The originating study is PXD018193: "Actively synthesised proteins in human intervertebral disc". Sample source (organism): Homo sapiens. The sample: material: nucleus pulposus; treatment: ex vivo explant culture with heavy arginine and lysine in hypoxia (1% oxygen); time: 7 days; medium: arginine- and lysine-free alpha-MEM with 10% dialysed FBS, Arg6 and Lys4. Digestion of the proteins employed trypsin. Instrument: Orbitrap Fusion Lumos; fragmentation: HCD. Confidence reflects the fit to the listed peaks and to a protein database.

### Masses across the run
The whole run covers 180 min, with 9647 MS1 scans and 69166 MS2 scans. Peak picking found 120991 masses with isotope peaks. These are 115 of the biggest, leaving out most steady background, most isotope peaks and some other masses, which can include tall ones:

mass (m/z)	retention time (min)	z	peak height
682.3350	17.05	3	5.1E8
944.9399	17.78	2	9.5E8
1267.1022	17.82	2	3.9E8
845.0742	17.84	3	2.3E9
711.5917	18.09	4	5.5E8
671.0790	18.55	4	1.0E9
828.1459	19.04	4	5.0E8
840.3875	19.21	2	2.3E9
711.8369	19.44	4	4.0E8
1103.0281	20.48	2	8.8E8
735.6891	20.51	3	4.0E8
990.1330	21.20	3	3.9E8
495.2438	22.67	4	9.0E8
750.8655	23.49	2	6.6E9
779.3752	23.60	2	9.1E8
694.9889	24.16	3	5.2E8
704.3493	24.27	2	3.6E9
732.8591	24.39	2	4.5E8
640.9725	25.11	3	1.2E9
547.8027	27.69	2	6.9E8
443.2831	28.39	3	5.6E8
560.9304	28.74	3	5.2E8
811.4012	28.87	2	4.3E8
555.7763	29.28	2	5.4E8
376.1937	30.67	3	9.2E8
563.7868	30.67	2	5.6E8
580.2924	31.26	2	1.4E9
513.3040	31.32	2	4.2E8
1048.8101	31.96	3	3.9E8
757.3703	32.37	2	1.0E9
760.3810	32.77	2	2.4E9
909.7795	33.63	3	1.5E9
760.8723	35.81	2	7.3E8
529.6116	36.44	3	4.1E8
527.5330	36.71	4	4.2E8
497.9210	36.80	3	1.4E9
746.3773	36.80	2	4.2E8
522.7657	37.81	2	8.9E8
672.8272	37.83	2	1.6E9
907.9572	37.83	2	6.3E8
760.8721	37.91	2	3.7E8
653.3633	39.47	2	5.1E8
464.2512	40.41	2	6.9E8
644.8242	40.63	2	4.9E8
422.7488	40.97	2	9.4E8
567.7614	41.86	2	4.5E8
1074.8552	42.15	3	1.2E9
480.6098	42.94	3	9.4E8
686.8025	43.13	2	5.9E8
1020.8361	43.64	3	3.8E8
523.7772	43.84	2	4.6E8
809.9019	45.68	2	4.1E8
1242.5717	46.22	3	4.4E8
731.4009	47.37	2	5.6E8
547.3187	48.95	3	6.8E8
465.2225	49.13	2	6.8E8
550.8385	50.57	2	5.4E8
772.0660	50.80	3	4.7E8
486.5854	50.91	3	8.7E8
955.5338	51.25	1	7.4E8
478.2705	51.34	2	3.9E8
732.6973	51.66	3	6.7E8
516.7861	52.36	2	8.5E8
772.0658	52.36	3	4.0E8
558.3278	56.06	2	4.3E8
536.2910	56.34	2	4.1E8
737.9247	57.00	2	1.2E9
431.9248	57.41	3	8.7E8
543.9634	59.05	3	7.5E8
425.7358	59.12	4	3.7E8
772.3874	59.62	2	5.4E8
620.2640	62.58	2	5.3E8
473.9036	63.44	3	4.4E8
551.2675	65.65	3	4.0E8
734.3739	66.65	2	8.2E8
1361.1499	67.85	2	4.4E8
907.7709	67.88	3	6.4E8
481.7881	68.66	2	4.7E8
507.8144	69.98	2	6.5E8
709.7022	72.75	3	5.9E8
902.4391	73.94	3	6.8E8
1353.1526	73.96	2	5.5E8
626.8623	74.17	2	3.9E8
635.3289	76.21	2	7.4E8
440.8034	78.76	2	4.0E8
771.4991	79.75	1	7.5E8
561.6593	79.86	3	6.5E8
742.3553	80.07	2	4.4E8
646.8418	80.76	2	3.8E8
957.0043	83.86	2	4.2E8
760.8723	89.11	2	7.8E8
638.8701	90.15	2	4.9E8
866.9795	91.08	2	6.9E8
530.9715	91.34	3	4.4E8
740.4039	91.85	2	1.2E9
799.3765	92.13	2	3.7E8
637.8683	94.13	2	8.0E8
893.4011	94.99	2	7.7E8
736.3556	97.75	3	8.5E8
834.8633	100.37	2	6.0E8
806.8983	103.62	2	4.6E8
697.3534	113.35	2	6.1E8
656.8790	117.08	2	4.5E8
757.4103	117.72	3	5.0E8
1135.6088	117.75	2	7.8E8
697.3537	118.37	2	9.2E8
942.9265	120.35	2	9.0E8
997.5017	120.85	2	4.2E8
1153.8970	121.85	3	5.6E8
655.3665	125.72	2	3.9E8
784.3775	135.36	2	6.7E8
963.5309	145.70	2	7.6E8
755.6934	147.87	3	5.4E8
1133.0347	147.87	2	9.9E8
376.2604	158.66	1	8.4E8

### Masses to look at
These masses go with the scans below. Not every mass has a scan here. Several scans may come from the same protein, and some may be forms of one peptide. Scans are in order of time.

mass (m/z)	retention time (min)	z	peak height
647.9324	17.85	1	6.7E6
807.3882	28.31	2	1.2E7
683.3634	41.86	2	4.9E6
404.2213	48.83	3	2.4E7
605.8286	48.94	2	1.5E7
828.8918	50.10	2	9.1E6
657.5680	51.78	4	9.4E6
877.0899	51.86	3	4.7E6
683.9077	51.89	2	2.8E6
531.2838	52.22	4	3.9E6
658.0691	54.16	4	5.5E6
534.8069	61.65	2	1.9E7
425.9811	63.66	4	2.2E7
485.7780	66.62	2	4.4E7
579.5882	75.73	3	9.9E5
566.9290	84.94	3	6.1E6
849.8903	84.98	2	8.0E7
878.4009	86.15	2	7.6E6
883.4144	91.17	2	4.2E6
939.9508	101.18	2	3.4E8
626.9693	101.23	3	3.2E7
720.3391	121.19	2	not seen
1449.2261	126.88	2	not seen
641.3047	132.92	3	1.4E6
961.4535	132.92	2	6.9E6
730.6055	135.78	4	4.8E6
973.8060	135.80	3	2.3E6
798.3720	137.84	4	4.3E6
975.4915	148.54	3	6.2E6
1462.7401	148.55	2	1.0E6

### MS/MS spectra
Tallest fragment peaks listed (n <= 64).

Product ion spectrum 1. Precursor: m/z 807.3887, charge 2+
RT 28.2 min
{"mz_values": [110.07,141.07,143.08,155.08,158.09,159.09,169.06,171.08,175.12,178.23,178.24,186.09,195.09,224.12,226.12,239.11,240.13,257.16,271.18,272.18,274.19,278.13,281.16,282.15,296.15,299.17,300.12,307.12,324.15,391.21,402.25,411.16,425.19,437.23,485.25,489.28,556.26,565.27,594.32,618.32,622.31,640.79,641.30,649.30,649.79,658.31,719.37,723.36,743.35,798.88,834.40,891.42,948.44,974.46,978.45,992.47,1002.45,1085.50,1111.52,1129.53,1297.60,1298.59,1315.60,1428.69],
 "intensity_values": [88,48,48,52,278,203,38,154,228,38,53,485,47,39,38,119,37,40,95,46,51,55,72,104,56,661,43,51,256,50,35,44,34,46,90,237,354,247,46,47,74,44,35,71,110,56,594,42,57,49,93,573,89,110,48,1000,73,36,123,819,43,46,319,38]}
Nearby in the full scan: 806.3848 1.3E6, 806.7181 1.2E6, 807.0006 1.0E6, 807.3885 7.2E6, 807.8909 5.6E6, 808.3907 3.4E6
Peaks accounted for: y_1 +R (175.12), y_2 +V (274.19), y_3 +Q (402.25), y_4 +S (489.28), y_5 +E (618.32), y_6 +T (719.37), y_7 +D (834.40), y_8 +G (891.42), y_9 +T (992.47), y_10 +H (1129.53), y_10^2 (565.27), y_11 +W (1315.60), y_11^2 (658.31), y_12 +L (1428.69), b_2 +NA (186.09), b_3 +L (299.17), b_4 +W (485.25), b_5 +H (622.31), b_6 +T (723.36), y_2-17 (257.16), y_9-18 (974.46), y_10-18 (1111.52), y_10-18^2 (556.26), y_11-18 (1297.60), y_11-17 (1298.59), y_11-18^2 (649.30), y_11-17^2 (649.79), b_2-17 (169.06), b_3-18 (281.16), b_3-17 (282.15), b_9-18 (978.45), a_2 (158.09), a_3 (271.18), a_5 (594.32), prec-17^2 (798.88), internal HT (239.11), internal WH-28 (296.15), internal WH (324.15), internal HTGD (411.16), internal WHT (425.19), internal LWH (437.23), imm. H (110.07), imm. W (159.09)
Match: NALWHTGDTESQVR
P(correct): 99%
Source protein: Cartilage oligomeric matrix protein (COMP, P49747)

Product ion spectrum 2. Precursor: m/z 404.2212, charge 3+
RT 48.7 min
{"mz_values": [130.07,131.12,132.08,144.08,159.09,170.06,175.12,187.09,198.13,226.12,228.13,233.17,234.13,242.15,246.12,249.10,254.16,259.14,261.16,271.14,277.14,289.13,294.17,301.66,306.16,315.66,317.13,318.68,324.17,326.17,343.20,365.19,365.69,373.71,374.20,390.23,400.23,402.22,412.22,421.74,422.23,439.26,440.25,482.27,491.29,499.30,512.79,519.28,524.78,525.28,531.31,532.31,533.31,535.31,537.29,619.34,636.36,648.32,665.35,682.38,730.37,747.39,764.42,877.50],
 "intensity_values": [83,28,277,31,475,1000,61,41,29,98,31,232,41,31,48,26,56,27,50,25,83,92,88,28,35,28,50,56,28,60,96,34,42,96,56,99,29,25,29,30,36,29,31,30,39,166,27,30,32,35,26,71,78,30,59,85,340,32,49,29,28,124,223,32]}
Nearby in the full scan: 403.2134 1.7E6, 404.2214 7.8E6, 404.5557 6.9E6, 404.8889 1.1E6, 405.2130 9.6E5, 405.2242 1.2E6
Peaks accounted for: y_3 +PQV (343.20), y_4 +R (499.30), y_5 +H (636.36), y_5^2 (318.68), y_6 +Q (764.42), y_7 +L (877.50), y_7^2 (439.26), y_8^2 +F (512.79), y_2-18 (228.13), y_3-17 (326.17), y_4-17 (482.27), y_5-17 (619.34), y_6-17 (747.39), y_6-17^2 (374.20), a_2 (306.16), internal QHR (422.23), internal QHRP (519.28), internal LQHR (535.31), imm. W (159.09)
Match: WFLQHRPQV
P(correct): 99%
Source protein: Cartilage oligomeric matrix protein (COMP, P49747) (or a close relative)

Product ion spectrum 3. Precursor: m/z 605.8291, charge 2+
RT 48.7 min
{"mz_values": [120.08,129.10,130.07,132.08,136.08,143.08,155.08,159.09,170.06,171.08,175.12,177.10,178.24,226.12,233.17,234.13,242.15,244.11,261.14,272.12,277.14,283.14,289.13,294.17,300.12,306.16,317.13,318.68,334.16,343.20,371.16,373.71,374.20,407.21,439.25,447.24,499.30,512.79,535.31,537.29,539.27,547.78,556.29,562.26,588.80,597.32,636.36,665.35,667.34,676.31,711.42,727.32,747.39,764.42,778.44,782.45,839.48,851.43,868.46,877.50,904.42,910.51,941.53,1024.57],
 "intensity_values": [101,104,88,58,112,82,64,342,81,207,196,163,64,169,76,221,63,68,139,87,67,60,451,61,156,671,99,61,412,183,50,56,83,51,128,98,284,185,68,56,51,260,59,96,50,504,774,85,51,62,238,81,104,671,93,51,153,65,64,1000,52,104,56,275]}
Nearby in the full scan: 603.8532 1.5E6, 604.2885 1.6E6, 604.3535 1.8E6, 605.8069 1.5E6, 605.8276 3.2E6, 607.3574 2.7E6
The same neutral mass as scan 2, in a different charge state and at about the same time. Recurring here: scan 2's y_3, y_4, y_5, y_5^2, y_6, y_7, y_7^2 and y_8^2.
Peaks accounted for: y_3 +PQV (343.20), y_4 +R (499.30), y_5 +H (636.36), y_5^2 (318.68), y_6 +Q (764.42), y_7 +L (877.50), y_7^2 (439.25), y_8 +F (1024.57), y_8^2 (512.79), b_2 +WF (334.16), b_3 +L (447.24), b_6 +QHR (868.46), y_6-17 (747.39), y_6-17^2 (374.20), b_6-17 (851.43), a_2 (306.16), prec-17^2 (597.32), internal PQ (226.12), internal LQ (242.15), internal HR (294.17), internal LQHR (535.31), imm. F (120.08), imm. W (159.09)
Match: WFLQHRPQV
P(correct): 99%
Source protein: Cartilage oligomeric matrix protein (COMP, P49747) (or a close relative)

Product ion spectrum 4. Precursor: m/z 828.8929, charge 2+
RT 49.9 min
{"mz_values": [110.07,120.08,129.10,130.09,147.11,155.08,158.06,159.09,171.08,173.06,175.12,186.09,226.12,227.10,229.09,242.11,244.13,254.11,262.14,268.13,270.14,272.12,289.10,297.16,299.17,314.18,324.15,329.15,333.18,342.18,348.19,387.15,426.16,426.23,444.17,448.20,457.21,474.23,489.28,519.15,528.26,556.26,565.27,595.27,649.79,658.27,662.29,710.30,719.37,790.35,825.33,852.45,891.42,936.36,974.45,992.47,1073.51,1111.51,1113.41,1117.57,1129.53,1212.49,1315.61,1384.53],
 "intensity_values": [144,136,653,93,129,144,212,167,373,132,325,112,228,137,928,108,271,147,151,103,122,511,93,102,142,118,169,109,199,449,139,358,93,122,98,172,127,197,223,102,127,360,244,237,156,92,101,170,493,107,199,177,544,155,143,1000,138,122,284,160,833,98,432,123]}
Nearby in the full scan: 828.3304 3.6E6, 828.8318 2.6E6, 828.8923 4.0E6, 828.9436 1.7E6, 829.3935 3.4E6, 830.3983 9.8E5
Compared with scan 1, the neutral mass is about 43.01 Da heavier. The peaks in common include that scan's y_1, y_4, y_6, y_8, y_9, y_10, y_10^2 and y_11. Moved by the same mass: scan 1's b_2 to 229.09, b_3 to 342.18, b_4 to 528.26.
Peaks accounted for: y_1 +R (175.12), y_4 +SQV (489.28), y_6 +TE (719.37), y_8 +GD (891.42), y_9 +T (992.47), y_10 +H (1129.53), y_10^2 (565.27), y_11 +W (1315.61), b_1 +(+43.01)-N (158.06), b_2 +A (229.09), b_3 +L (342.18), b_4 +W (528.26), y_9-18 (974.45), y_10-18 (1111.51), y_10-18^2 (556.26), y_11-17^2 (649.79), a_3 (314.18), internal GD (173.06), internal WH (324.15), imm. H (110.07), imm. W (159.09)
Match: (+43.01)-NALWHTGDTESQVR
P(correct): 90%
Source protein: Cartilage oligomeric matrix protein (COMP, P49747)

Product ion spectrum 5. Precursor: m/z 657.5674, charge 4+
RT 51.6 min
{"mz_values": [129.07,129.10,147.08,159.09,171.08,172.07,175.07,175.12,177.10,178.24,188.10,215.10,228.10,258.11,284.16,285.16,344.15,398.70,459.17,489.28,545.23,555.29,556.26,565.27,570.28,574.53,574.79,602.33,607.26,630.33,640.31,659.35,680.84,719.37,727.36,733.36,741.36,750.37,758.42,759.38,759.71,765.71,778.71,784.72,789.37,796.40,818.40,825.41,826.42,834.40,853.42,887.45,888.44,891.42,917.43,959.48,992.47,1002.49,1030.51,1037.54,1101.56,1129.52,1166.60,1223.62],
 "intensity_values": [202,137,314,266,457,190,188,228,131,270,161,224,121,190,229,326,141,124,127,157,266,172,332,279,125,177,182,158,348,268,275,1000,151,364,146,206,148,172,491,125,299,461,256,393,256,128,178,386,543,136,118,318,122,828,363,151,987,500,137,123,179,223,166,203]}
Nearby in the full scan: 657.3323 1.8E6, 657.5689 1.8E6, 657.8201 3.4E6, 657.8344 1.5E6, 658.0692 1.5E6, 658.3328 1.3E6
Against scan 1, this peptide measures about 1013.48 Da heavier. The peaks in common include scan 1's y_1, y_4, y_6, y_7, y_8, y_9, y_10 and y_10^2.
Peaks accounted for: y_1 +R (175.12), y_4 +SQV (489.28), y_6 +TE (719.37), y_7 +D (834.40), y_8 +G (891.42), y_9 +T (992.47), y_10 +H (1129.52), y_10^2 (565.27), y_13^2 +ALW (750.37), y_19^3 (733.36), y_20^3 +P (765.71), y_21^3 +G (784.72), b_2 +SS (175.07), b_15^2 (818.40), b_3-18 (258.11), b_11-17^2 (556.26), b_14-17^2 (741.36), a_2 (147.08), imm. W (159.09)
Match: SSTGPGEQLRN(+0.98)ALWHTGDTESQVR
P(correct): 75%
Competing matches: SSTGPGEQ(+0.98)LRNALWHTGDTESQVR (confidence 15%)
These differ only in where the modification sits.
Source protein: Cartilage oligomeric matrix protein (COMP, P49747)

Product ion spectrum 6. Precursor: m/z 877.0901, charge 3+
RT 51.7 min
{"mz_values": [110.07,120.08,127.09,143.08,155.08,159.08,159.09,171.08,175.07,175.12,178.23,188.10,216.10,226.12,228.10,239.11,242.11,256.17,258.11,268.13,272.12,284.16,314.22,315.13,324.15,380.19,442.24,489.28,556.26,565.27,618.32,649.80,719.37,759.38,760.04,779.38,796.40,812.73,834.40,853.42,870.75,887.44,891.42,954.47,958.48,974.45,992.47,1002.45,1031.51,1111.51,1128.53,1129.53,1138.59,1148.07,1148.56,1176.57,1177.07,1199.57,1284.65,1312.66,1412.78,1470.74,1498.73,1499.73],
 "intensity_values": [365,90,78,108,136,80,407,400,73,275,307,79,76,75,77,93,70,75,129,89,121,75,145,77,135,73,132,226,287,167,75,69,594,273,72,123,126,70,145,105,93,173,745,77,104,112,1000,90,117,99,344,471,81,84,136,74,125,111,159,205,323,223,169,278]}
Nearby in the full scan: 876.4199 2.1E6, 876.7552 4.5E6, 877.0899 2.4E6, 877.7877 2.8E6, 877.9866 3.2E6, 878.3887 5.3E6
Peaks accounted for: y_1 +R (175.12), y_4 +SQV (489.28), y_5 +E (618.32), y_6 +T (719.37), y_7 +D (834.40), y_8 +G (891.42), y_9 +T (992.47), y_10 +H (1129.53), y_10^2 (565.27), y_13 +ALW (1499.73), y_20^2 (1148.07), y_21^2 +G (1176.57), b_2 +SS (175.07), b_11 (1128.53), b_12 +A (1199.57), b_13 +L (1312.66), b_14 +W (1498.73), y_9-18 (974.45), y_11-17^2 (649.80), b_3-18 (258.11), b_4-18 (315.13), b_11-17 (1111.51), b_11-17^2 (556.26), a_13 (1284.65), a_14 (1470.74), prec-17^3 (870.75), internal GP-28 (127.09), internal GP (155.08), internal TG (159.08), internal SQ-28 (188.10), internal SQ (216.10), internal HT (239.11), internal WH (324.15), imm. H (110.07), imm. W (159.09), y_20^2+i (1148.56), y_21^2+i (1177.07)
Match: SSTGPGEQLRN(+0.98)ALWHTGDTESQVR via the M+2 peak
P(correct): 85%
Source protein: Cartilage oligomeric matrix protein (COMP, P49747)

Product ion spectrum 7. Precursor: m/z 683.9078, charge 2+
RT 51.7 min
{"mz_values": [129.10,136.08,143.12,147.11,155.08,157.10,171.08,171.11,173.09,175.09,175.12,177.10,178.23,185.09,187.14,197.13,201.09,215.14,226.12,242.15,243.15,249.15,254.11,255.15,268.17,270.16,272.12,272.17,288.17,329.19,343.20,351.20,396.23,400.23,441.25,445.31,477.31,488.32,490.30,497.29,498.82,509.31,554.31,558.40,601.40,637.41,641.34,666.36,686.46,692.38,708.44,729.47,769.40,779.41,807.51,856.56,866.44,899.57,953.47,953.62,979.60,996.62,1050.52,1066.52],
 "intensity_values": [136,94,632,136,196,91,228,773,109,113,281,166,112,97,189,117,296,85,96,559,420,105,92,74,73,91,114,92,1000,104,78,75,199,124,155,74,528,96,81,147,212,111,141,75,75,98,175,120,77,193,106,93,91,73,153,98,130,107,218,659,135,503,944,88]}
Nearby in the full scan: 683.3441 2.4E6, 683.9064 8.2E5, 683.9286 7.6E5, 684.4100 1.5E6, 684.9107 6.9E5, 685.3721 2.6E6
Peaks accounted for: y_1 +K (147.11), y_4 +K(+43.01)AV (488.32), y_5 +L (601.40), y_6 +Q (729.47), y_8 +GI (899.57), y_9 +P (996.62), y_9^2 (498.82), b_2 +AV (171.11), b_3 +A (242.15), y_1-18 (129.10), y_9-17 (979.60), y_9-17^2 (490.30), a_2 (143.12), internal PGI (268.17), internal PGIQ (396.23), internal PGIQL (509.31)
Match: AVAEPGIQLK(+43.01)AVK
P(correct): 90%
Source protein: Cartilage oligomeric matrix protein (COMP, P49747) (or a close relative)

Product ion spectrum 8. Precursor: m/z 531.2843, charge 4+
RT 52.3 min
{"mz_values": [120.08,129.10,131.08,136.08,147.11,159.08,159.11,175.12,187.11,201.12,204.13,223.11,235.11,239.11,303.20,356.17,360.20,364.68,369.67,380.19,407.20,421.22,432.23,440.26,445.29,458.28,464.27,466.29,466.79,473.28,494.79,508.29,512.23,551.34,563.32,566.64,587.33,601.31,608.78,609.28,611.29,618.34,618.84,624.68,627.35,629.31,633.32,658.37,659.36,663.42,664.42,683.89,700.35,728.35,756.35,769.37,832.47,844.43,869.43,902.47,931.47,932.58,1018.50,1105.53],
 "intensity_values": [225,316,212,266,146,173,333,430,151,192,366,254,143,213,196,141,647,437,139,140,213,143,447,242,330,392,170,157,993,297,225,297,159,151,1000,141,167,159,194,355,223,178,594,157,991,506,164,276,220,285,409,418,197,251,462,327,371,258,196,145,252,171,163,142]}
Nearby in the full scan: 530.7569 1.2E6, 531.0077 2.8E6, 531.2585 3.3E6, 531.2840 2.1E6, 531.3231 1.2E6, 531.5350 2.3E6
Peaks accounted for: y_1 +R (175.12), y_4 +GYI (508.29), y_7 +PQV (832.47), y_8^2 +R (494.79), y_9^2 +H (563.32), y_10^2 +Q (627.35), y_11^2 +L (683.89), y_14^3 +RW(+15.99)F (624.68), b_3 +SYR (407.20), b_4 +W(+15.99) (609.28), b_5 +F (756.35), b_6 +L (869.43), y_10-17^2 (618.84), b_5-18^2 (369.67), a_2 (223.11), a_5 (728.35), imm. F (120.08), imm. Y (136.08)
Match: SYRW(+15.99)FLQHRPQVGYIR
P(correct): 90%
Source protein: Cartilage oligomeric matrix protein (COMP, P49747) (or a close relative)

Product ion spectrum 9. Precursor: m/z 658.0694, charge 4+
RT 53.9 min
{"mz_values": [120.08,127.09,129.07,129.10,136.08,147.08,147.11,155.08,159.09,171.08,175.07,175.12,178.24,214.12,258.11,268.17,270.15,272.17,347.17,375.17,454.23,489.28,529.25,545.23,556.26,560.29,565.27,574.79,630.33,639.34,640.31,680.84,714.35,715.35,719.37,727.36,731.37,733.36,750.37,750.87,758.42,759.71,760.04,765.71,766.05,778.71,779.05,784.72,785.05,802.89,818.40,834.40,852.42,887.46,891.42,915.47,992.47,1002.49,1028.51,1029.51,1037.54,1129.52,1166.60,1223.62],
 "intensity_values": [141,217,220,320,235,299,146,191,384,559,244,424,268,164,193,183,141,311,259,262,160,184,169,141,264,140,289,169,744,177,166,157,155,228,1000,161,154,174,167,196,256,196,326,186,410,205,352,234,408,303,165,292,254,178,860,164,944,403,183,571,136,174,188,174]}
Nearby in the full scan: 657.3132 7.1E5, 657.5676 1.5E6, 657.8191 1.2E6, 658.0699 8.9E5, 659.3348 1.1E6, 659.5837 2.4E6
Peaks accounted for: y_1 +R (175.12), y_4 +SQV (489.28), y_6 +TE (719.37), y_7 +D (834.40), y_8 +G (891.42), y_9 +T (992.47), y_10 +H (1129.52), y_10^2 (565.27), y_13^2 +ALW (750.37), y_18^3 (714.35), y_19^3 +G (733.36), y_20^3 +P (765.71), y_21^3 +G (784.72), b_2 +SS (175.07), b_15^2 (818.40), b_3-18 (258.11), b_11-17^2 (556.26), a_2 (147.08), imm. W (159.09), y_13^2+i (750.87), y_20^3+i (766.05), y_21^3+i (785.05)
Match: SSTGPGEQLRN(+0.98)ALWHTGDTESQVR via the M+2 peak
P(correct): 80%
Competing matches: SSTGPGEQ(+0.98)LRNALWHTGDTESQVR via the M+2 peak (confidence 10%)
Source protein: Cartilage oligomeric matrix protein (COMP, P49747)

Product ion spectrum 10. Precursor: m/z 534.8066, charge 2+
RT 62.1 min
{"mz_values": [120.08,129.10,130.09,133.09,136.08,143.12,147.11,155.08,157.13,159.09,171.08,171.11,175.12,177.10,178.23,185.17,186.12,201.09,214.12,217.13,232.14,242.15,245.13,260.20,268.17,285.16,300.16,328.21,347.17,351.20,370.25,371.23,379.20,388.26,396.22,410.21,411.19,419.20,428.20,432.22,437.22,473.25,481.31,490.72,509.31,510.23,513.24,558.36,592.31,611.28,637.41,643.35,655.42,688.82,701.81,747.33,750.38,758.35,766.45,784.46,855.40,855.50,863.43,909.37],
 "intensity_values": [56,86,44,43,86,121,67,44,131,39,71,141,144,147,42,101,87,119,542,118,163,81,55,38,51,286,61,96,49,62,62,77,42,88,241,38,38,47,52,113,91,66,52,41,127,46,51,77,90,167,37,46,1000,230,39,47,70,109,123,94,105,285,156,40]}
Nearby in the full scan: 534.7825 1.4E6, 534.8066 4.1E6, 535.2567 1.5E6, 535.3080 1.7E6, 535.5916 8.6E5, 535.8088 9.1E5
Peaks accounted for: y_1 +K (147.11), y_2 +L (260.20), y_3 +Q (388.26), y_5 +GI (558.36), y_6 +P (655.42), y_6^2 (328.21), y_7 +E (784.46), y_8 +A (855.50), b_2 +(+43.01)-AV (214.12), b_3 +A (285.16), y_1-18 (129.10), y_1-17 (130.09), y_3-18 (370.25), y_3-17 (371.23), y_7-18 (766.45), a_2 (186.12), internal VA-28 (143.12), internal PG (155.08), internal VA (171.11), internal AE (201.09), internal IQ (242.15), internal PGI (268.17), internal VAE (300.16), internal PGIQ (396.22), internal PGIQL (509.31)
Match: (+43.01)-AVAEPGIQLK
P(correct): 80%
Source protein: Cartilage oligomeric matrix protein (COMP, P49747) (or a close relative), if the peptide is right

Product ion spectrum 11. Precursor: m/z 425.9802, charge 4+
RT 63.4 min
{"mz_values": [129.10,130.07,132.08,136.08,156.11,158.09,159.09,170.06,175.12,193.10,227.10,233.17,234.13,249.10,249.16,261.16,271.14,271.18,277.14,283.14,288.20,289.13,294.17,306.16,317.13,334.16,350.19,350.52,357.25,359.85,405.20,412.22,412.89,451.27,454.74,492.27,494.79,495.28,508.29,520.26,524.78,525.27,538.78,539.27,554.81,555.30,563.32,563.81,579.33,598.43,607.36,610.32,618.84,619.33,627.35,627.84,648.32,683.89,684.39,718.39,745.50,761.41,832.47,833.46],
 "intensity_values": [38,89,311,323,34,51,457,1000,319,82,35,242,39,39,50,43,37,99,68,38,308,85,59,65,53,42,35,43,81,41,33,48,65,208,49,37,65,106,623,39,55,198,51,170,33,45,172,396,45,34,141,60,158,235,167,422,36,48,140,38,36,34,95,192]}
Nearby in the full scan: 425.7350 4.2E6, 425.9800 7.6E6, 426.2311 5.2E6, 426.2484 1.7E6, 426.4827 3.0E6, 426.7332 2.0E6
Compared with scan 8, this peptide measures about 421.22 Da lighter. The peaks in common include that scan's y_1, y_4, y_7, y_8^2 and y_9^2.
Peaks accounted for: y_1 +R (175.12), y_2 +I (288.20), y_3 +Y (451.27), y_4 +G (508.29), y_5 +V (607.36), y_7 +PQ (832.47), y_8^2 +R (494.79), y_9^2 +H (563.32), y_10^2 +Q(+0.98) (627.84), y_11^2 +L (684.39), b_2 +WF (334.16), y_1-17 (158.09), y_2-17 (271.18), y_6-17 (718.39), y_9-17^2 (554.81), y_10-17^2 (619.33), b_8-18^2 (538.78), b_8-17^2 (539.27), a_2 (306.16), internal FL-28 (233.17), internal FL (261.16), internal HR (294.17), internal Q(+0.98)HRP (520.26), imm. Y (136.08), imm. W (159.09), y_9-17^2+i (555.30)
Match: WFLQ(+0.98)HRPQVGYIR
P(correct): 65%
Competing matches: WFLQHRPQ(+0.98)VGYIR (confidence 25%)
These differ only in where the modification sits.
Source protein: Cartilage oligomeric matrix protein (COMP, P49747) (or a close relative)

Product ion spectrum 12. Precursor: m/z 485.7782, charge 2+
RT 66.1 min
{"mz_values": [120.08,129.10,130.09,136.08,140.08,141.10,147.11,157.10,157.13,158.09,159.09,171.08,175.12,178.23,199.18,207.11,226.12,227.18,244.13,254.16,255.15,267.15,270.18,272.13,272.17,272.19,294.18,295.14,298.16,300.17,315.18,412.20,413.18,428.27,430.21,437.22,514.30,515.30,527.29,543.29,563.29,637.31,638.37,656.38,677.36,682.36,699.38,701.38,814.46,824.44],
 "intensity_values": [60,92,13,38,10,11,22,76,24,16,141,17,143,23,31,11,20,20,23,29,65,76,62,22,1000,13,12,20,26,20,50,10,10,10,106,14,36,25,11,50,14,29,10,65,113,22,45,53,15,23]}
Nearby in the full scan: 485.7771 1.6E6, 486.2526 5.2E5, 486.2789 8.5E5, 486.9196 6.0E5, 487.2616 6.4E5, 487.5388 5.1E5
Peaks accounted for: y_1 +R (175.12), y_2 +P (272.17), y_4 +KD (515.30), y_5 +W (701.38), y_6 +L (814.46), b_1 +(+43.01)-L (157.10), b_2 +L (270.18), b_5 +WKD (699.38), y_1-17 (158.09), y_2-18 (254.16), y_2-17 (255.15), b_5-17 (682.36), a_1 (129.10), a_3 (428.27), internal KD (244.13), internal LW (300.17), internal WK (315.18), internal WKD (430.21), internal LWKD (543.29), imm. W (159.09)
Match: (+43.01)-LLWKDPR
P(correct): 90%
Source protein: Cartilage oligomeric matrix protein (COMP, P49747)

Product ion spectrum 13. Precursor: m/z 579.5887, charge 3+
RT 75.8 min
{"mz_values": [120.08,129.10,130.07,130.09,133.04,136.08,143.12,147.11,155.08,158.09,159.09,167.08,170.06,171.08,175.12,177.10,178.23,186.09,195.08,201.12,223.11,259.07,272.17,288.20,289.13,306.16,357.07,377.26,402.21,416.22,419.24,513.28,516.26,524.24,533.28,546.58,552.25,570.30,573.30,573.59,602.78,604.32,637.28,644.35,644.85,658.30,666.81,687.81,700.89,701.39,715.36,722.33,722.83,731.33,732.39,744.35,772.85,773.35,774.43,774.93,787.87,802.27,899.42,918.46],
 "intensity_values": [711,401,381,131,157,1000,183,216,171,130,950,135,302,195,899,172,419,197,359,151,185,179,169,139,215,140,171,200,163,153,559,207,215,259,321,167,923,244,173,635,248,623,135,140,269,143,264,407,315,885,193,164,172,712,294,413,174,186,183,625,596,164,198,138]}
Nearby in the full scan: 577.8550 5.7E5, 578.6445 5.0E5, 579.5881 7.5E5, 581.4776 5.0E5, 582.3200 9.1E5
Peaks accounted for: nothing assigned
Match: unknown

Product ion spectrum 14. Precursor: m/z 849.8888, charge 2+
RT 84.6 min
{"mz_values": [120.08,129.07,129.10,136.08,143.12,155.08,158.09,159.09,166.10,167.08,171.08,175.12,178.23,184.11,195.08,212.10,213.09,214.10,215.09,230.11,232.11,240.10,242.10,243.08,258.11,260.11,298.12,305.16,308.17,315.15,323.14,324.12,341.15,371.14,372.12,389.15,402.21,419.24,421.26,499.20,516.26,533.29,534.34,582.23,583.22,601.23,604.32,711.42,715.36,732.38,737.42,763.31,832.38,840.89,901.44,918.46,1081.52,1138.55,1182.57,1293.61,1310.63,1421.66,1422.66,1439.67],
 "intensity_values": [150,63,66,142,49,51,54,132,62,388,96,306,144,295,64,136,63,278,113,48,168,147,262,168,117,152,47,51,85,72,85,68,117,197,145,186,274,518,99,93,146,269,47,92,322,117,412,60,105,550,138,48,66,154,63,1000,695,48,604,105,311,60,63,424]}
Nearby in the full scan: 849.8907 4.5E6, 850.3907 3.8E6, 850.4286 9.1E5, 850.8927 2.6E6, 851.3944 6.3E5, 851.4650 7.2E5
Peaks accounted for: y_1 +R (175.12), y_3 +PF (419.24), y_4 +N (533.29), y_5 +A (604.32), y_6 +Q (732.38), y_7 +W (918.46), y_8 +Y (1081.52), y_9 +T (1182.57), y_10 +Q (1310.63), y_11 +E (1439.67), b_2 +QM (260.11), b_3 +E (389.15), y_1-17 (158.09), y_2-17 (305.16), y_3-17 (402.21), y_4-17 (516.26), y_6-17 (715.36), y_7-17 (901.44), y_10-17 (1293.61), y_11-18 (1421.66), y_11-17 (1422.66), b_2-18 (242.10), b_2-17 (243.08), b_3-18 (371.14), b_3-17 (372.12), b_4-18 (499.20), b_5-17 (601.23), b_6-18 (763.31), a_2 (232.11), prec-18^2 (840.89), internal NP-28 (184.11), internal NP (212.10), internal QT (230.11), internal EQ-18 (240.10), internal EQ (258.11), internal WQ (315.15), imm. F (120.08), imm. Y (136.08), imm. W (159.09)
Match: QMEQTYWQANPFR
P(correct): 99%
Source protein: Cartilage oligomeric matrix protein (COMP, P49747)

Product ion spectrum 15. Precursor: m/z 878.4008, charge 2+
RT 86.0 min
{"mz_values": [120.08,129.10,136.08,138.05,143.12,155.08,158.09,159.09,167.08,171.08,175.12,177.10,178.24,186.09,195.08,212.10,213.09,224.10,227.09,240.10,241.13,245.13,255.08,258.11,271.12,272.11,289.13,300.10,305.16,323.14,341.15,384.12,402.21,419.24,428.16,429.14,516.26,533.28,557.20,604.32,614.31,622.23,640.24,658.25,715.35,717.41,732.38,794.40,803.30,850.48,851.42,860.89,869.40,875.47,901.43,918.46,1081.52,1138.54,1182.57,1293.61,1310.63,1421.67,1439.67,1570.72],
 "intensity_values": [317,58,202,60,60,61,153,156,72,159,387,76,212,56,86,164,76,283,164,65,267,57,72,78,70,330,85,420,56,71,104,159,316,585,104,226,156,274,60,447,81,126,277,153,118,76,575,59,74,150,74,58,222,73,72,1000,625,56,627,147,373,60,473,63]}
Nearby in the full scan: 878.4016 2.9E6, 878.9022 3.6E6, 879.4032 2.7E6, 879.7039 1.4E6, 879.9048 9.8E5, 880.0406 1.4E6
Peaks accounted for: y_1 +R (175.12), y_3 +PF (419.24), y_4 +N (533.28), y_5 +A (604.32), y_6 +Q (732.38), y_7 +W (918.46), y_8 +Y (1081.52), y_9 +T (1182.57), y_10 +Q (1310.63), y_11 +E (1439.67), y_12 +M (1570.72), b_1 +(+57.02)-Q (186.09), y_2-17 (305.16), y_3-17 (402.21), y_4-17 (516.26), y_6-17 (715.35), y_7-17 (901.43), y_10-17 (1293.61), y_11-18 (1421.67), b_2-17 (300.10), b_3-18 (428.16), b_3-17 (429.14), b_4-17 (557.20), b_5-17 (658.25), a_1 (158.09), a_2 (289.13), prec-18^2 (869.40), internal NP (212.10), internal EQ-18 (240.10), internal PF (245.13), internal EQ (258.11), imm. F (120.08), imm. Y (136.08), imm. W (159.09)
Match: (+57.02)-QMEQTYWQANPFR
P(correct): 30%
Competing matches: QM(+57.02)EQTYWQANPFR (confidence 15%)
These differ only in where the modification sits.
Source protein: Cartilage oligomeric matrix protein (COMP, P49747), if the peptide is right

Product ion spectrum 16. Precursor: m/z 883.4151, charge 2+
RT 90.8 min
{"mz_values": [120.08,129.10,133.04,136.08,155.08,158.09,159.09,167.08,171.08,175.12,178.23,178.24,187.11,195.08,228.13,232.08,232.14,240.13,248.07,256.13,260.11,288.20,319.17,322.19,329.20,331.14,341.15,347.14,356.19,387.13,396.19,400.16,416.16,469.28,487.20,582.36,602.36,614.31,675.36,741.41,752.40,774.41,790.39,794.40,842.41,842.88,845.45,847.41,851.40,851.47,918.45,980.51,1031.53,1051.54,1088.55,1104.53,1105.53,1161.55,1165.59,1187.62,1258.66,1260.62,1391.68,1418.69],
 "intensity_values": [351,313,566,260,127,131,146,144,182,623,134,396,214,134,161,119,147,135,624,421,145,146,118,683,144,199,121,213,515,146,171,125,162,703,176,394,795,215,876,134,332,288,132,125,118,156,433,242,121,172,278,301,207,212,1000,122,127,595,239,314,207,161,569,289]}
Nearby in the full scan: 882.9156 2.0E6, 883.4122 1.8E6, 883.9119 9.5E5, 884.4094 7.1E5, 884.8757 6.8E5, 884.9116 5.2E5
Peaks accounted for: y_1 +R (175.12), y_2 +F (322.19), y_6 (752.40), y_7 +V (851.47), y_8 +E (980.51), y_9 +A (1051.54), y_10 +N (1165.59), y_12 +PE (1391.68), y_1-17 (158.09), a_2 (187.11), a_3 (347.14), internal PEN (341.15), internal C(+57.02)PE (387.13), imm. F (120.08), imm. C(cam) (133.04)
Match: DVC(+57.02)PENAEVTLTDFR
P(correct): 90%
Source protein: Cartilage oligomeric matrix protein (COMP, P49747) (or a close relative)

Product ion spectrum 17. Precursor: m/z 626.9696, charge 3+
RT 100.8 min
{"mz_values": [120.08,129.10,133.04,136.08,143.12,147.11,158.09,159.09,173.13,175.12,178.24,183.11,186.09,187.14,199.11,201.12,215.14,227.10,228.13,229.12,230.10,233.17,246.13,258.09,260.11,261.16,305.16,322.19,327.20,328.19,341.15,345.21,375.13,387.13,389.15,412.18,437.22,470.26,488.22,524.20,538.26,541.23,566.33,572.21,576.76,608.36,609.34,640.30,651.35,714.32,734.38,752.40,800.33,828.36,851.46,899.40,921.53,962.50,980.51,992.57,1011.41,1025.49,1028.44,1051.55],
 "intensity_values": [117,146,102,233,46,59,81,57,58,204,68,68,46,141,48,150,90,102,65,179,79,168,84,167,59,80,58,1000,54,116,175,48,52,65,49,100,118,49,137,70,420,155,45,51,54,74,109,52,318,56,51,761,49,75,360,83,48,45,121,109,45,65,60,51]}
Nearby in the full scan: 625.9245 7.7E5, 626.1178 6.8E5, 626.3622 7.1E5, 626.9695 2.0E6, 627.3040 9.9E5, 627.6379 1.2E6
Against scan 16, this peptide measures about 113.07 Da heavier. Recurring here: that scan's y_1, y_2, y_6, y_7, y_8 and y_9.
Peaks accounted for: y_1 +R (175.12), y_2 +F (322.19), y_3 +D (437.22), y_4 +T (538.26), y_5 +L (651.35), y_6 +T (752.40), y_7 +V (851.46), y_8 +E (980.51), y_9 +A (1051.55), b_2 +ID (229.12), b_3 +V (328.19), b_4 +C(+57.02) (488.22), b_6 +PE (714.32), b_7 +N (828.36), b_8 +A (899.40), b_9 +E (1028.44), y_1-17 (158.09), y_2-17 (305.16), y_6-18 (734.38), y_8-18 (962.50), b_9-17 (1011.41), a_2 (201.12), internal NA (186.09), internal TL-28 (187.14), internal PE-28 (199.11), internal TL (215.14), internal PE (227.10), internal C(+57.02)P-28 (230.10), internal C(+57.02)P (258.09), internal VC(+57.02) (260.11), internal PEN (341.15), internal DVC(+57.02) (375.13), internal C(+57.02)PE (387.13), internal PENA (412.18), internal PENAE (541.23), internal PENAEV (640.30), imm. F (120.08), imm. C(cam) (133.04)
Match: IDVC(+57.02)PENAEVTLTDFR
P(correct): 99%
Source protein: Cartilage oligomeric matrix protein (COMP, P49747) (or a close relative)

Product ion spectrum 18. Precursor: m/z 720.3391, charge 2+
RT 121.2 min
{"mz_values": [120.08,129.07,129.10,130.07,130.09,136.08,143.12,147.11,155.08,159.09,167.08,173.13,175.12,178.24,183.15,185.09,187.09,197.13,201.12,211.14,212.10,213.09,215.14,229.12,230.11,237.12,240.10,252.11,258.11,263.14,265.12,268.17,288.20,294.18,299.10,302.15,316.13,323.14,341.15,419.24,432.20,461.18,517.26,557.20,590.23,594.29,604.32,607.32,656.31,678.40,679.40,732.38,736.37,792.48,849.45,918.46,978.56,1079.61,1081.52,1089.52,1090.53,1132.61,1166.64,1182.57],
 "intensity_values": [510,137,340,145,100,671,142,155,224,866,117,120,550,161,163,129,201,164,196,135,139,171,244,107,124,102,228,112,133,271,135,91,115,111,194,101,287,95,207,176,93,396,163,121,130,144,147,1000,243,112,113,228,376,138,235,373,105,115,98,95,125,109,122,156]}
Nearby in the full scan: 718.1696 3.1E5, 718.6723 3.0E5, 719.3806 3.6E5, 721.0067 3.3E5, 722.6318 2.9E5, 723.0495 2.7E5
Against scan 14, this peptide measures about 259.10 Da lighter. Shared peaks include scan 14's y_1, y_3, y_5, y_6, y_7, y_8 and y_9.
Peaks accounted for: y_1 +R (175.12), y_3 +PF (419.24), y_5 +AN (604.32), y_6 +Q (732.38), y_7 +W (918.46), y_8 +Y (1081.52), y_9 +T (1182.57), b_2 +EQ (258.11), b_2-18 (240.10), b_3-18 (341.15), a_2 (230.11), imm. F (120.08), imm. Y (136.08), imm. W (159.09)
Match: EQTYWQANPFR
P(correct): 99%
Source protein: Cartilage oligomeric matrix protein (COMP, P49747)

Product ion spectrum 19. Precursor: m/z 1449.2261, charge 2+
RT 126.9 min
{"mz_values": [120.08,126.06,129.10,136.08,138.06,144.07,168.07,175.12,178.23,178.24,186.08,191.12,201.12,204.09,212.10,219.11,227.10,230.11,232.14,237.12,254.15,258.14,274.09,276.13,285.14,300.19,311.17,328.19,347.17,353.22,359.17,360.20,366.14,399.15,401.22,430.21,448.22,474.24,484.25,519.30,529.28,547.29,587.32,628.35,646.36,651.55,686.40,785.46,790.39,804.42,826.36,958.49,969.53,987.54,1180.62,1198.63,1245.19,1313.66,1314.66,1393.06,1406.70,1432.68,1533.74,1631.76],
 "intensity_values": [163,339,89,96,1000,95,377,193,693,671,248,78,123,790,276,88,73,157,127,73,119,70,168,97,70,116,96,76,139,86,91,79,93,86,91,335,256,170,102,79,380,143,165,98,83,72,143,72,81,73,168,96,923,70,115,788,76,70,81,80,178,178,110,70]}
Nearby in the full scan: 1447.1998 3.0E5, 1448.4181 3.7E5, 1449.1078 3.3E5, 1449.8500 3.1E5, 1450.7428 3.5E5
Peaks accounted for: y_1 +R (175.12), y_2 +G (232.14), y_3 +Q (360.20), y_4 +N (474.24), y_5 +L (587.32), y_6 +V (686.40), y_7 +V (785.46), y_8 +W(+15.99) (987.54), y_10 +PN (1198.63), y_11 +D (1313.66), b_2 +AF (219.11), b_3 +Q (347.17), b_4 +T (448.22), b_5 +V (547.29), b_6 +V (646.36), y_14-18^2 (804.42), b_4-18 (430.21), b_5-18 (529.28), b_6-18 (628.35), a_2 (191.12), internal TVV (300.19), internal VLD (328.19), internal DPEG (399.15), internal W(+15.99)VV (401.22), imm. F (120.08), y_11+i (1314.66)
Match: AFQTVVLDPEGDAQIDPNW(+15.99)VVLNQGR
P(correct): 70%
Competing matches: AFQTVVLDPEGDAQIDP(+15.99)NWVVLNQGR (confidence 5%)
These differ only in where the modification sits.
Source protein: Cartilage oligomeric matrix protein (COMP, P49747), if the peptide is right

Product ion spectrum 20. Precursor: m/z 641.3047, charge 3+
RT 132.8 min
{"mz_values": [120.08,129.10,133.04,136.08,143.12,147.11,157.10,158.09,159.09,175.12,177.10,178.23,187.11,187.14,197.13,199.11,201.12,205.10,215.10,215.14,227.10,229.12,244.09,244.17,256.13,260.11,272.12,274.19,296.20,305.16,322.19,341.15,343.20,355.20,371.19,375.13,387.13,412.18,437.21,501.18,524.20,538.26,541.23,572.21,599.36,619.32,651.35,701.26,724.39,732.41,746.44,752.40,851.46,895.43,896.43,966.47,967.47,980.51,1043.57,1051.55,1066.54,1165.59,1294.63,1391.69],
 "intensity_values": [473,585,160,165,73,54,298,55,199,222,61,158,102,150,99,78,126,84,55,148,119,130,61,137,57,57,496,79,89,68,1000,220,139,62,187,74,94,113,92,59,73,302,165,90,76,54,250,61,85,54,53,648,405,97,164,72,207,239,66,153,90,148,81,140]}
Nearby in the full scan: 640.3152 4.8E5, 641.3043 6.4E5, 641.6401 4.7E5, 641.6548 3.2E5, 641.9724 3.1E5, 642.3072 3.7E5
Relative to scan 17, the neutral mass is about 43.01 Da heavier. The peaks in common include scan 17's y_2, y_3, y_4, y_5, y_6, y_7, y_8 and y_9. Shifted by that mass: scan 17's b_2 to 272.12, b_3 to 371.19.
Peaks accounted for: y_1 +R (175.12), y_2 +F (322.19), y_3 +D (437.21), y_4 +T (538.26), y_5 +L (651.35), y_6 +T (752.40), y_7 +V (851.46), y_8 +E (980.51), y_9 +A (1051.55), y_10 +N (1165.59), y_11 +E (1294.63), y_12 +P (1391.69), b_1 +(+43.01)-I (157.10), b_2 +D (272.12), b_3 +V (371.19), y_1-17 (158.09), y_2-17 (305.16), a_1 (129.10), a_3 (343.20), internal DV-28 (187.11), internal TL-28 (187.14), internal TL-18 (197.13), internal PE-28 (199.11), internal VT (201.12), internal DV (215.10), internal TL (215.14), internal PE (227.10), internal EV (229.12), internal EN (244.09), internal VC(+57.02) (260.11), internal PEN (341.15), internal DVC(+57.02) (375.13), internal C(+57.02)PE (387.13), internal PENA (412.18), internal C(+57.02)PEN (501.18), internal PENAE (541.23), imm. F (120.08), imm. C(cam) (133.04)
Match: (+43.01)-IDVC(+57.02)PENAEVTLTDFR
P(correct): 85%
Source protein: Cartilage oligomeric matrix protein (COMP, P49747) (or a close relative)

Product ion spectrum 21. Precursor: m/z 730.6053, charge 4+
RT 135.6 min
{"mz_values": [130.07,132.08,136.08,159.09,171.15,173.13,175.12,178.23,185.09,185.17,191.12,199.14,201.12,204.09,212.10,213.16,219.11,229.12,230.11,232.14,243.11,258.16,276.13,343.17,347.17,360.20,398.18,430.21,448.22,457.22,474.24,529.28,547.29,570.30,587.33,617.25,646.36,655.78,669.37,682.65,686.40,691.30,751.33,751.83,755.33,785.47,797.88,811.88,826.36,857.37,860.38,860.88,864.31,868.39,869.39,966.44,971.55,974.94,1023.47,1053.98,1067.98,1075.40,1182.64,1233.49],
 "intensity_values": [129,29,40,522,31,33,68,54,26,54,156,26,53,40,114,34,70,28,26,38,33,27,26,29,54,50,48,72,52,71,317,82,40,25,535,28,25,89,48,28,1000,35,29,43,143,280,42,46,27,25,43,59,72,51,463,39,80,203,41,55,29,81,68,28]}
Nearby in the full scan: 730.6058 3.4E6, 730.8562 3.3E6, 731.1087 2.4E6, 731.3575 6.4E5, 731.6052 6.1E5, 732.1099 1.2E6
Peaks accounted for: y_1 +R (175.12), y_2 +G (232.14), y_3 +Q (360.20), y_4 +N (474.24), y_5 +L (587.33), y_6 +V (686.40), y_7 +V (785.47), y_8 +W (971.55), y_10 +PN (1182.64), y_18^2 (1023.47), b_2 +AF (219.11), b_3 +Q (347.17), b_4 +T (448.22), b_5 +V (547.29), b_6 +V (646.36), y_3-17 (343.17), y_4-17 (457.22), y_5-17 (570.30), y_6-17 (669.37), y_17-17^2 (966.44), b_4-18 (430.21), b_5-18 (529.28), a_2 (191.12), internal VV-28 (171.15), internal TV-28 (173.13), internal VL-28 (185.17), internal VV (199.14), internal TV (201.12), internal PN (212.10), internal VL (213.16), internal LD (229.12), internal QT (230.11), internal NQ (243.11), internal FQ (276.13), internal PNW (398.18), imm. W (159.09)
Match: AFQTVVLDPEGDAQIDPNWVVLNQGR plus a calcium ion in place of two protons (+37.947 Da), site not determined
P(correct): 90%
Source protein: Cartilage oligomeric matrix protein (COMP, P49747)

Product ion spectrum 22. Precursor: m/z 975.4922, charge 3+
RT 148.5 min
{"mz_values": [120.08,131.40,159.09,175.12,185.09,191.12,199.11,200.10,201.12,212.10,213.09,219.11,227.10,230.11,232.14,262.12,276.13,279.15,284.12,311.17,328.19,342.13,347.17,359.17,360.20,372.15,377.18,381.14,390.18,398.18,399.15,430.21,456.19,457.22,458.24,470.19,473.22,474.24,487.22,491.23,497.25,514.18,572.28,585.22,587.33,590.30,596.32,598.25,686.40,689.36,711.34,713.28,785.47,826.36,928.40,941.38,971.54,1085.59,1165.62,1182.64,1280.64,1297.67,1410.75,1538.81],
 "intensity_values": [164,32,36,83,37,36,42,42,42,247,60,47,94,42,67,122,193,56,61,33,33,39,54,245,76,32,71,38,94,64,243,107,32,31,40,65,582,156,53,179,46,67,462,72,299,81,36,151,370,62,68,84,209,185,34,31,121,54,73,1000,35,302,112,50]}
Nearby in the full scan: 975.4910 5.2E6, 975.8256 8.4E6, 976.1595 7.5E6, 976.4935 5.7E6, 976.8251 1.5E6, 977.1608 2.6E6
Relative to scan 21, this peptide measures about 5.06 Da heavier. Shared peaks include scan 21's y_2, y_3, y_4, y_5, y_6, y_7, y_8 and y_10.
Peaks accounted for: y_1 +R (175.12), y_2 +G (232.14), y_3 +Q (360.20), y_4 +N (474.24), y_5 +L (587.33), y_6 +V (686.40), y_7 +V (785.47), y_8 +W (971.54), y_9 +N (1085.59), y_10 +P (1182.64), y_11 +D (1297.67), y_12 +I (1410.75), y_13 +Q (1538.81), b_2 +(+43.01)-AF (262.12), b_3 +Q (390.18), b_4 +T (491.23), b_5 +V (590.30), b_6 +V (689.36), y_4-17 (457.22), y_10-17 (1165.62), y_11-17 (1280.64), b_4-18 (473.22), b_5-18 (572.28), internal DP-28 (185.09), internal PE-28 (199.11), internal AQ (200.10), internal TV (201.12), internal PN (212.10), internal DP (213.09), internal PE (227.10), internal QT (230.11), internal FQ (276.13), internal PEG (284.12), internal VLD (328.19), internal FQT-18 (359.17), internal GDAQ (372.15), internal FQT (377.18), internal PNW (398.18), internal DPEG (399.15), internal PEGDA (470.19), internal PNWV (497.25), internal PNWVV (596.32), internal PEGDAQ (598.25), imm. F (120.08), imm. W (159.09)
Match: (+43.01)-AFQTVVLDPEGDAQIDPNWVVLNQGR
P(correct): 85%
Source protein: Cartilage oligomeric matrix protein (COMP, P49747)

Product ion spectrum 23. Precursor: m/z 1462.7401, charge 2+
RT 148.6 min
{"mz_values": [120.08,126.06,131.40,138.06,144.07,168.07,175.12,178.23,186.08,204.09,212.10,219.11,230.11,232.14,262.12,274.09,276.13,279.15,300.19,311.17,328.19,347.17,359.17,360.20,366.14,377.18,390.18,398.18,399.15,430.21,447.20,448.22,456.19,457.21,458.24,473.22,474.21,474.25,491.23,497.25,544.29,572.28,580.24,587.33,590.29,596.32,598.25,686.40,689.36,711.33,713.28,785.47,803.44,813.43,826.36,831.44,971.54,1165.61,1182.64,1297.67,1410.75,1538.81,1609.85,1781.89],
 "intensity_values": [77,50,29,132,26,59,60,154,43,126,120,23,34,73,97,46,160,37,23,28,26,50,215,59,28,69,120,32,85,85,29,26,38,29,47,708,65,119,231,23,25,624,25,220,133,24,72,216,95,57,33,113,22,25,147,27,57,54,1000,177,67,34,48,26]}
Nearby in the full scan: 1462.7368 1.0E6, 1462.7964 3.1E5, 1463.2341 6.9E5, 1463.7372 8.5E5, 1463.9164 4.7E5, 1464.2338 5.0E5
Same neutral mass as scan 22, at another charge and at about the same time. Recurring here: scan 22's y_5, y_6, y_7, y_8, y_10, y_11, y_12 and y_13.
Peaks accounted for: y_1 +R (175.12), y_2 +G (232.14), y_3 +Q (360.20), y_5 +LN (587.33), y_6 +V (686.40), y_7 +V (785.47), y_8 +W (971.54), y_10 +PN (1182.64), y_11 +D (1297.67), y_12 +I (1410.75), y_13 +Q (1538.81), y_14 +A (1609.85), y_16 +GD (1781.89), b_2 +(+43.01)-AF (262.12), b_3 +Q (390.18), b_4 +T (491.23), b_5 +V (590.29), b_6 +V (689.36), y_4-17 (457.21), y_10-17 (1165.61), b_4-18 (473.22), b_5-18 (572.28), internal PN (212.10), internal QT (230.11), internal FQ (276.13), internal TVV (300.19), internal VLD (328.19), internal FQT-18 (359.17), internal FQT (377.18), internal PNW (398.18), internal DPEG (399.15), internal PNWV (497.25), internal PNWVV (596.32), internal PEGDAQ (598.25), imm. F (120.08)
Match: (+43.01)-AFQTVVLDPEGDAQIDPNWVVLNQGR
P(correct): 90%
Source protein: Cartilage oligomeric matrix protein (COMP, P49747)

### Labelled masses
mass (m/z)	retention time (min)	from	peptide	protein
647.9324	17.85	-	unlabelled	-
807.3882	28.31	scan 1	NALWHTGDTESQVR	COMP
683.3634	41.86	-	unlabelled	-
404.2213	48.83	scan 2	WFLQHRPQV	COMP (or a close relative)
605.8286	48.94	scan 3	WFLQHRPQV	COMP (or a close relative)
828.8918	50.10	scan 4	(+43.01)-NALWHTGDTESQVR	COMP
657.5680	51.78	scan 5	SSTGPGEQLRN(+0.98)ALWHTGDTESQVR (site uncertain)	COMP
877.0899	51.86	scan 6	SSTGPGEQLRN(+0.98)ALWHTGDTESQVR via the M+2 peak	COMP
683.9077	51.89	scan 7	AVAEPGIQLK(+43.01)AVK	COMP (or a close relative)
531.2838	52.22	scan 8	SYRW(+15.99)FLQHRPQVGYIR	COMP (or a close relative)
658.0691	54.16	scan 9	SSTGPGEQLRN(+0.98)ALWHTGDTESQVR via the M+2 peak (uncertain)	COMP
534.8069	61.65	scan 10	(+43.01)-AVAEPGIQLK (uncertain)	COMP (or a close relative), if the peptide is right
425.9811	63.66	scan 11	WFLQ(+0.98)HRPQVGYIR (site uncertain)	COMP (or a close relative)
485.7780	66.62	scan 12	(+43.01)-LLWKDPR	COMP
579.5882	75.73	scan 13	unlabelled	-
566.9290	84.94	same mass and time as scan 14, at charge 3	QMEQTYWQANPFR	COMP
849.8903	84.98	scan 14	QMEQTYWQANPFR	COMP
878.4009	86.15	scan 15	(+57.02)-QMEQTYWQANPFR (only a guess)	COMP, if the peptide is right
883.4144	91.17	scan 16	DVC(+57.02)PENAEVTLTDFR	COMP (or a close relative)
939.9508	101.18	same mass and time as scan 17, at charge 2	IDVC(+57.02)PENAEVTLTDFR	COMP (or a close relative)
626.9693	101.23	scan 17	IDVC(+57.02)PENAEVTLTDFR	COMP (or a close relative)
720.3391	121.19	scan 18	EQTYWQANPFR	COMP
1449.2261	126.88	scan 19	AFQTVVLDPEGDAQIDPNW(+15.99)VVLNQGR (uncertain)	COMP, if the peptide is right
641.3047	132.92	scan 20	(+43.01)-IDVC(+57.02)PENAEVTLTDFR	COMP (or a close relative)
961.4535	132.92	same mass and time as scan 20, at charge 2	(+43.01)-IDVC(+57.02)PENAEVTLTDFR	COMP (or a close relative)
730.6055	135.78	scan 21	AFQTVVLDPEGDAQIDPNWVVLNQGR with a calcium ion in place of two protons (+37.947 Da) (unlocalised)	COMP
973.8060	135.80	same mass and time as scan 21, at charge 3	AFQTVVLDPEGDAQIDPNWVVLNQGR + a calcium ion in place of two protons (+37.947 Da) (site open)	COMP
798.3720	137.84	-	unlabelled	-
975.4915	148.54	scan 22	(+43.01)-AFQTVVLDPEGDAQIDPNWVVLNQGR	COMP
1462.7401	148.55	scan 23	(+43.01)-AFQTVVLDPEGDAQIDPNWVVLNQGR	COMP

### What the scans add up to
- Scans 1, 2, 3, 4, 5, 6, 7, 8, 9, 11, 12, 14, 16, 17, 18, 20, 21, 22 and 23: 12 peptides of Cartilage oligomeric matrix protein (COMP, P49747). These scans cover residues 517-558, 616-672 and 681-696 of its 757 residues. 6 of the peptides could also come from a close relative. Scans 10, 15 and 19 may belong here too.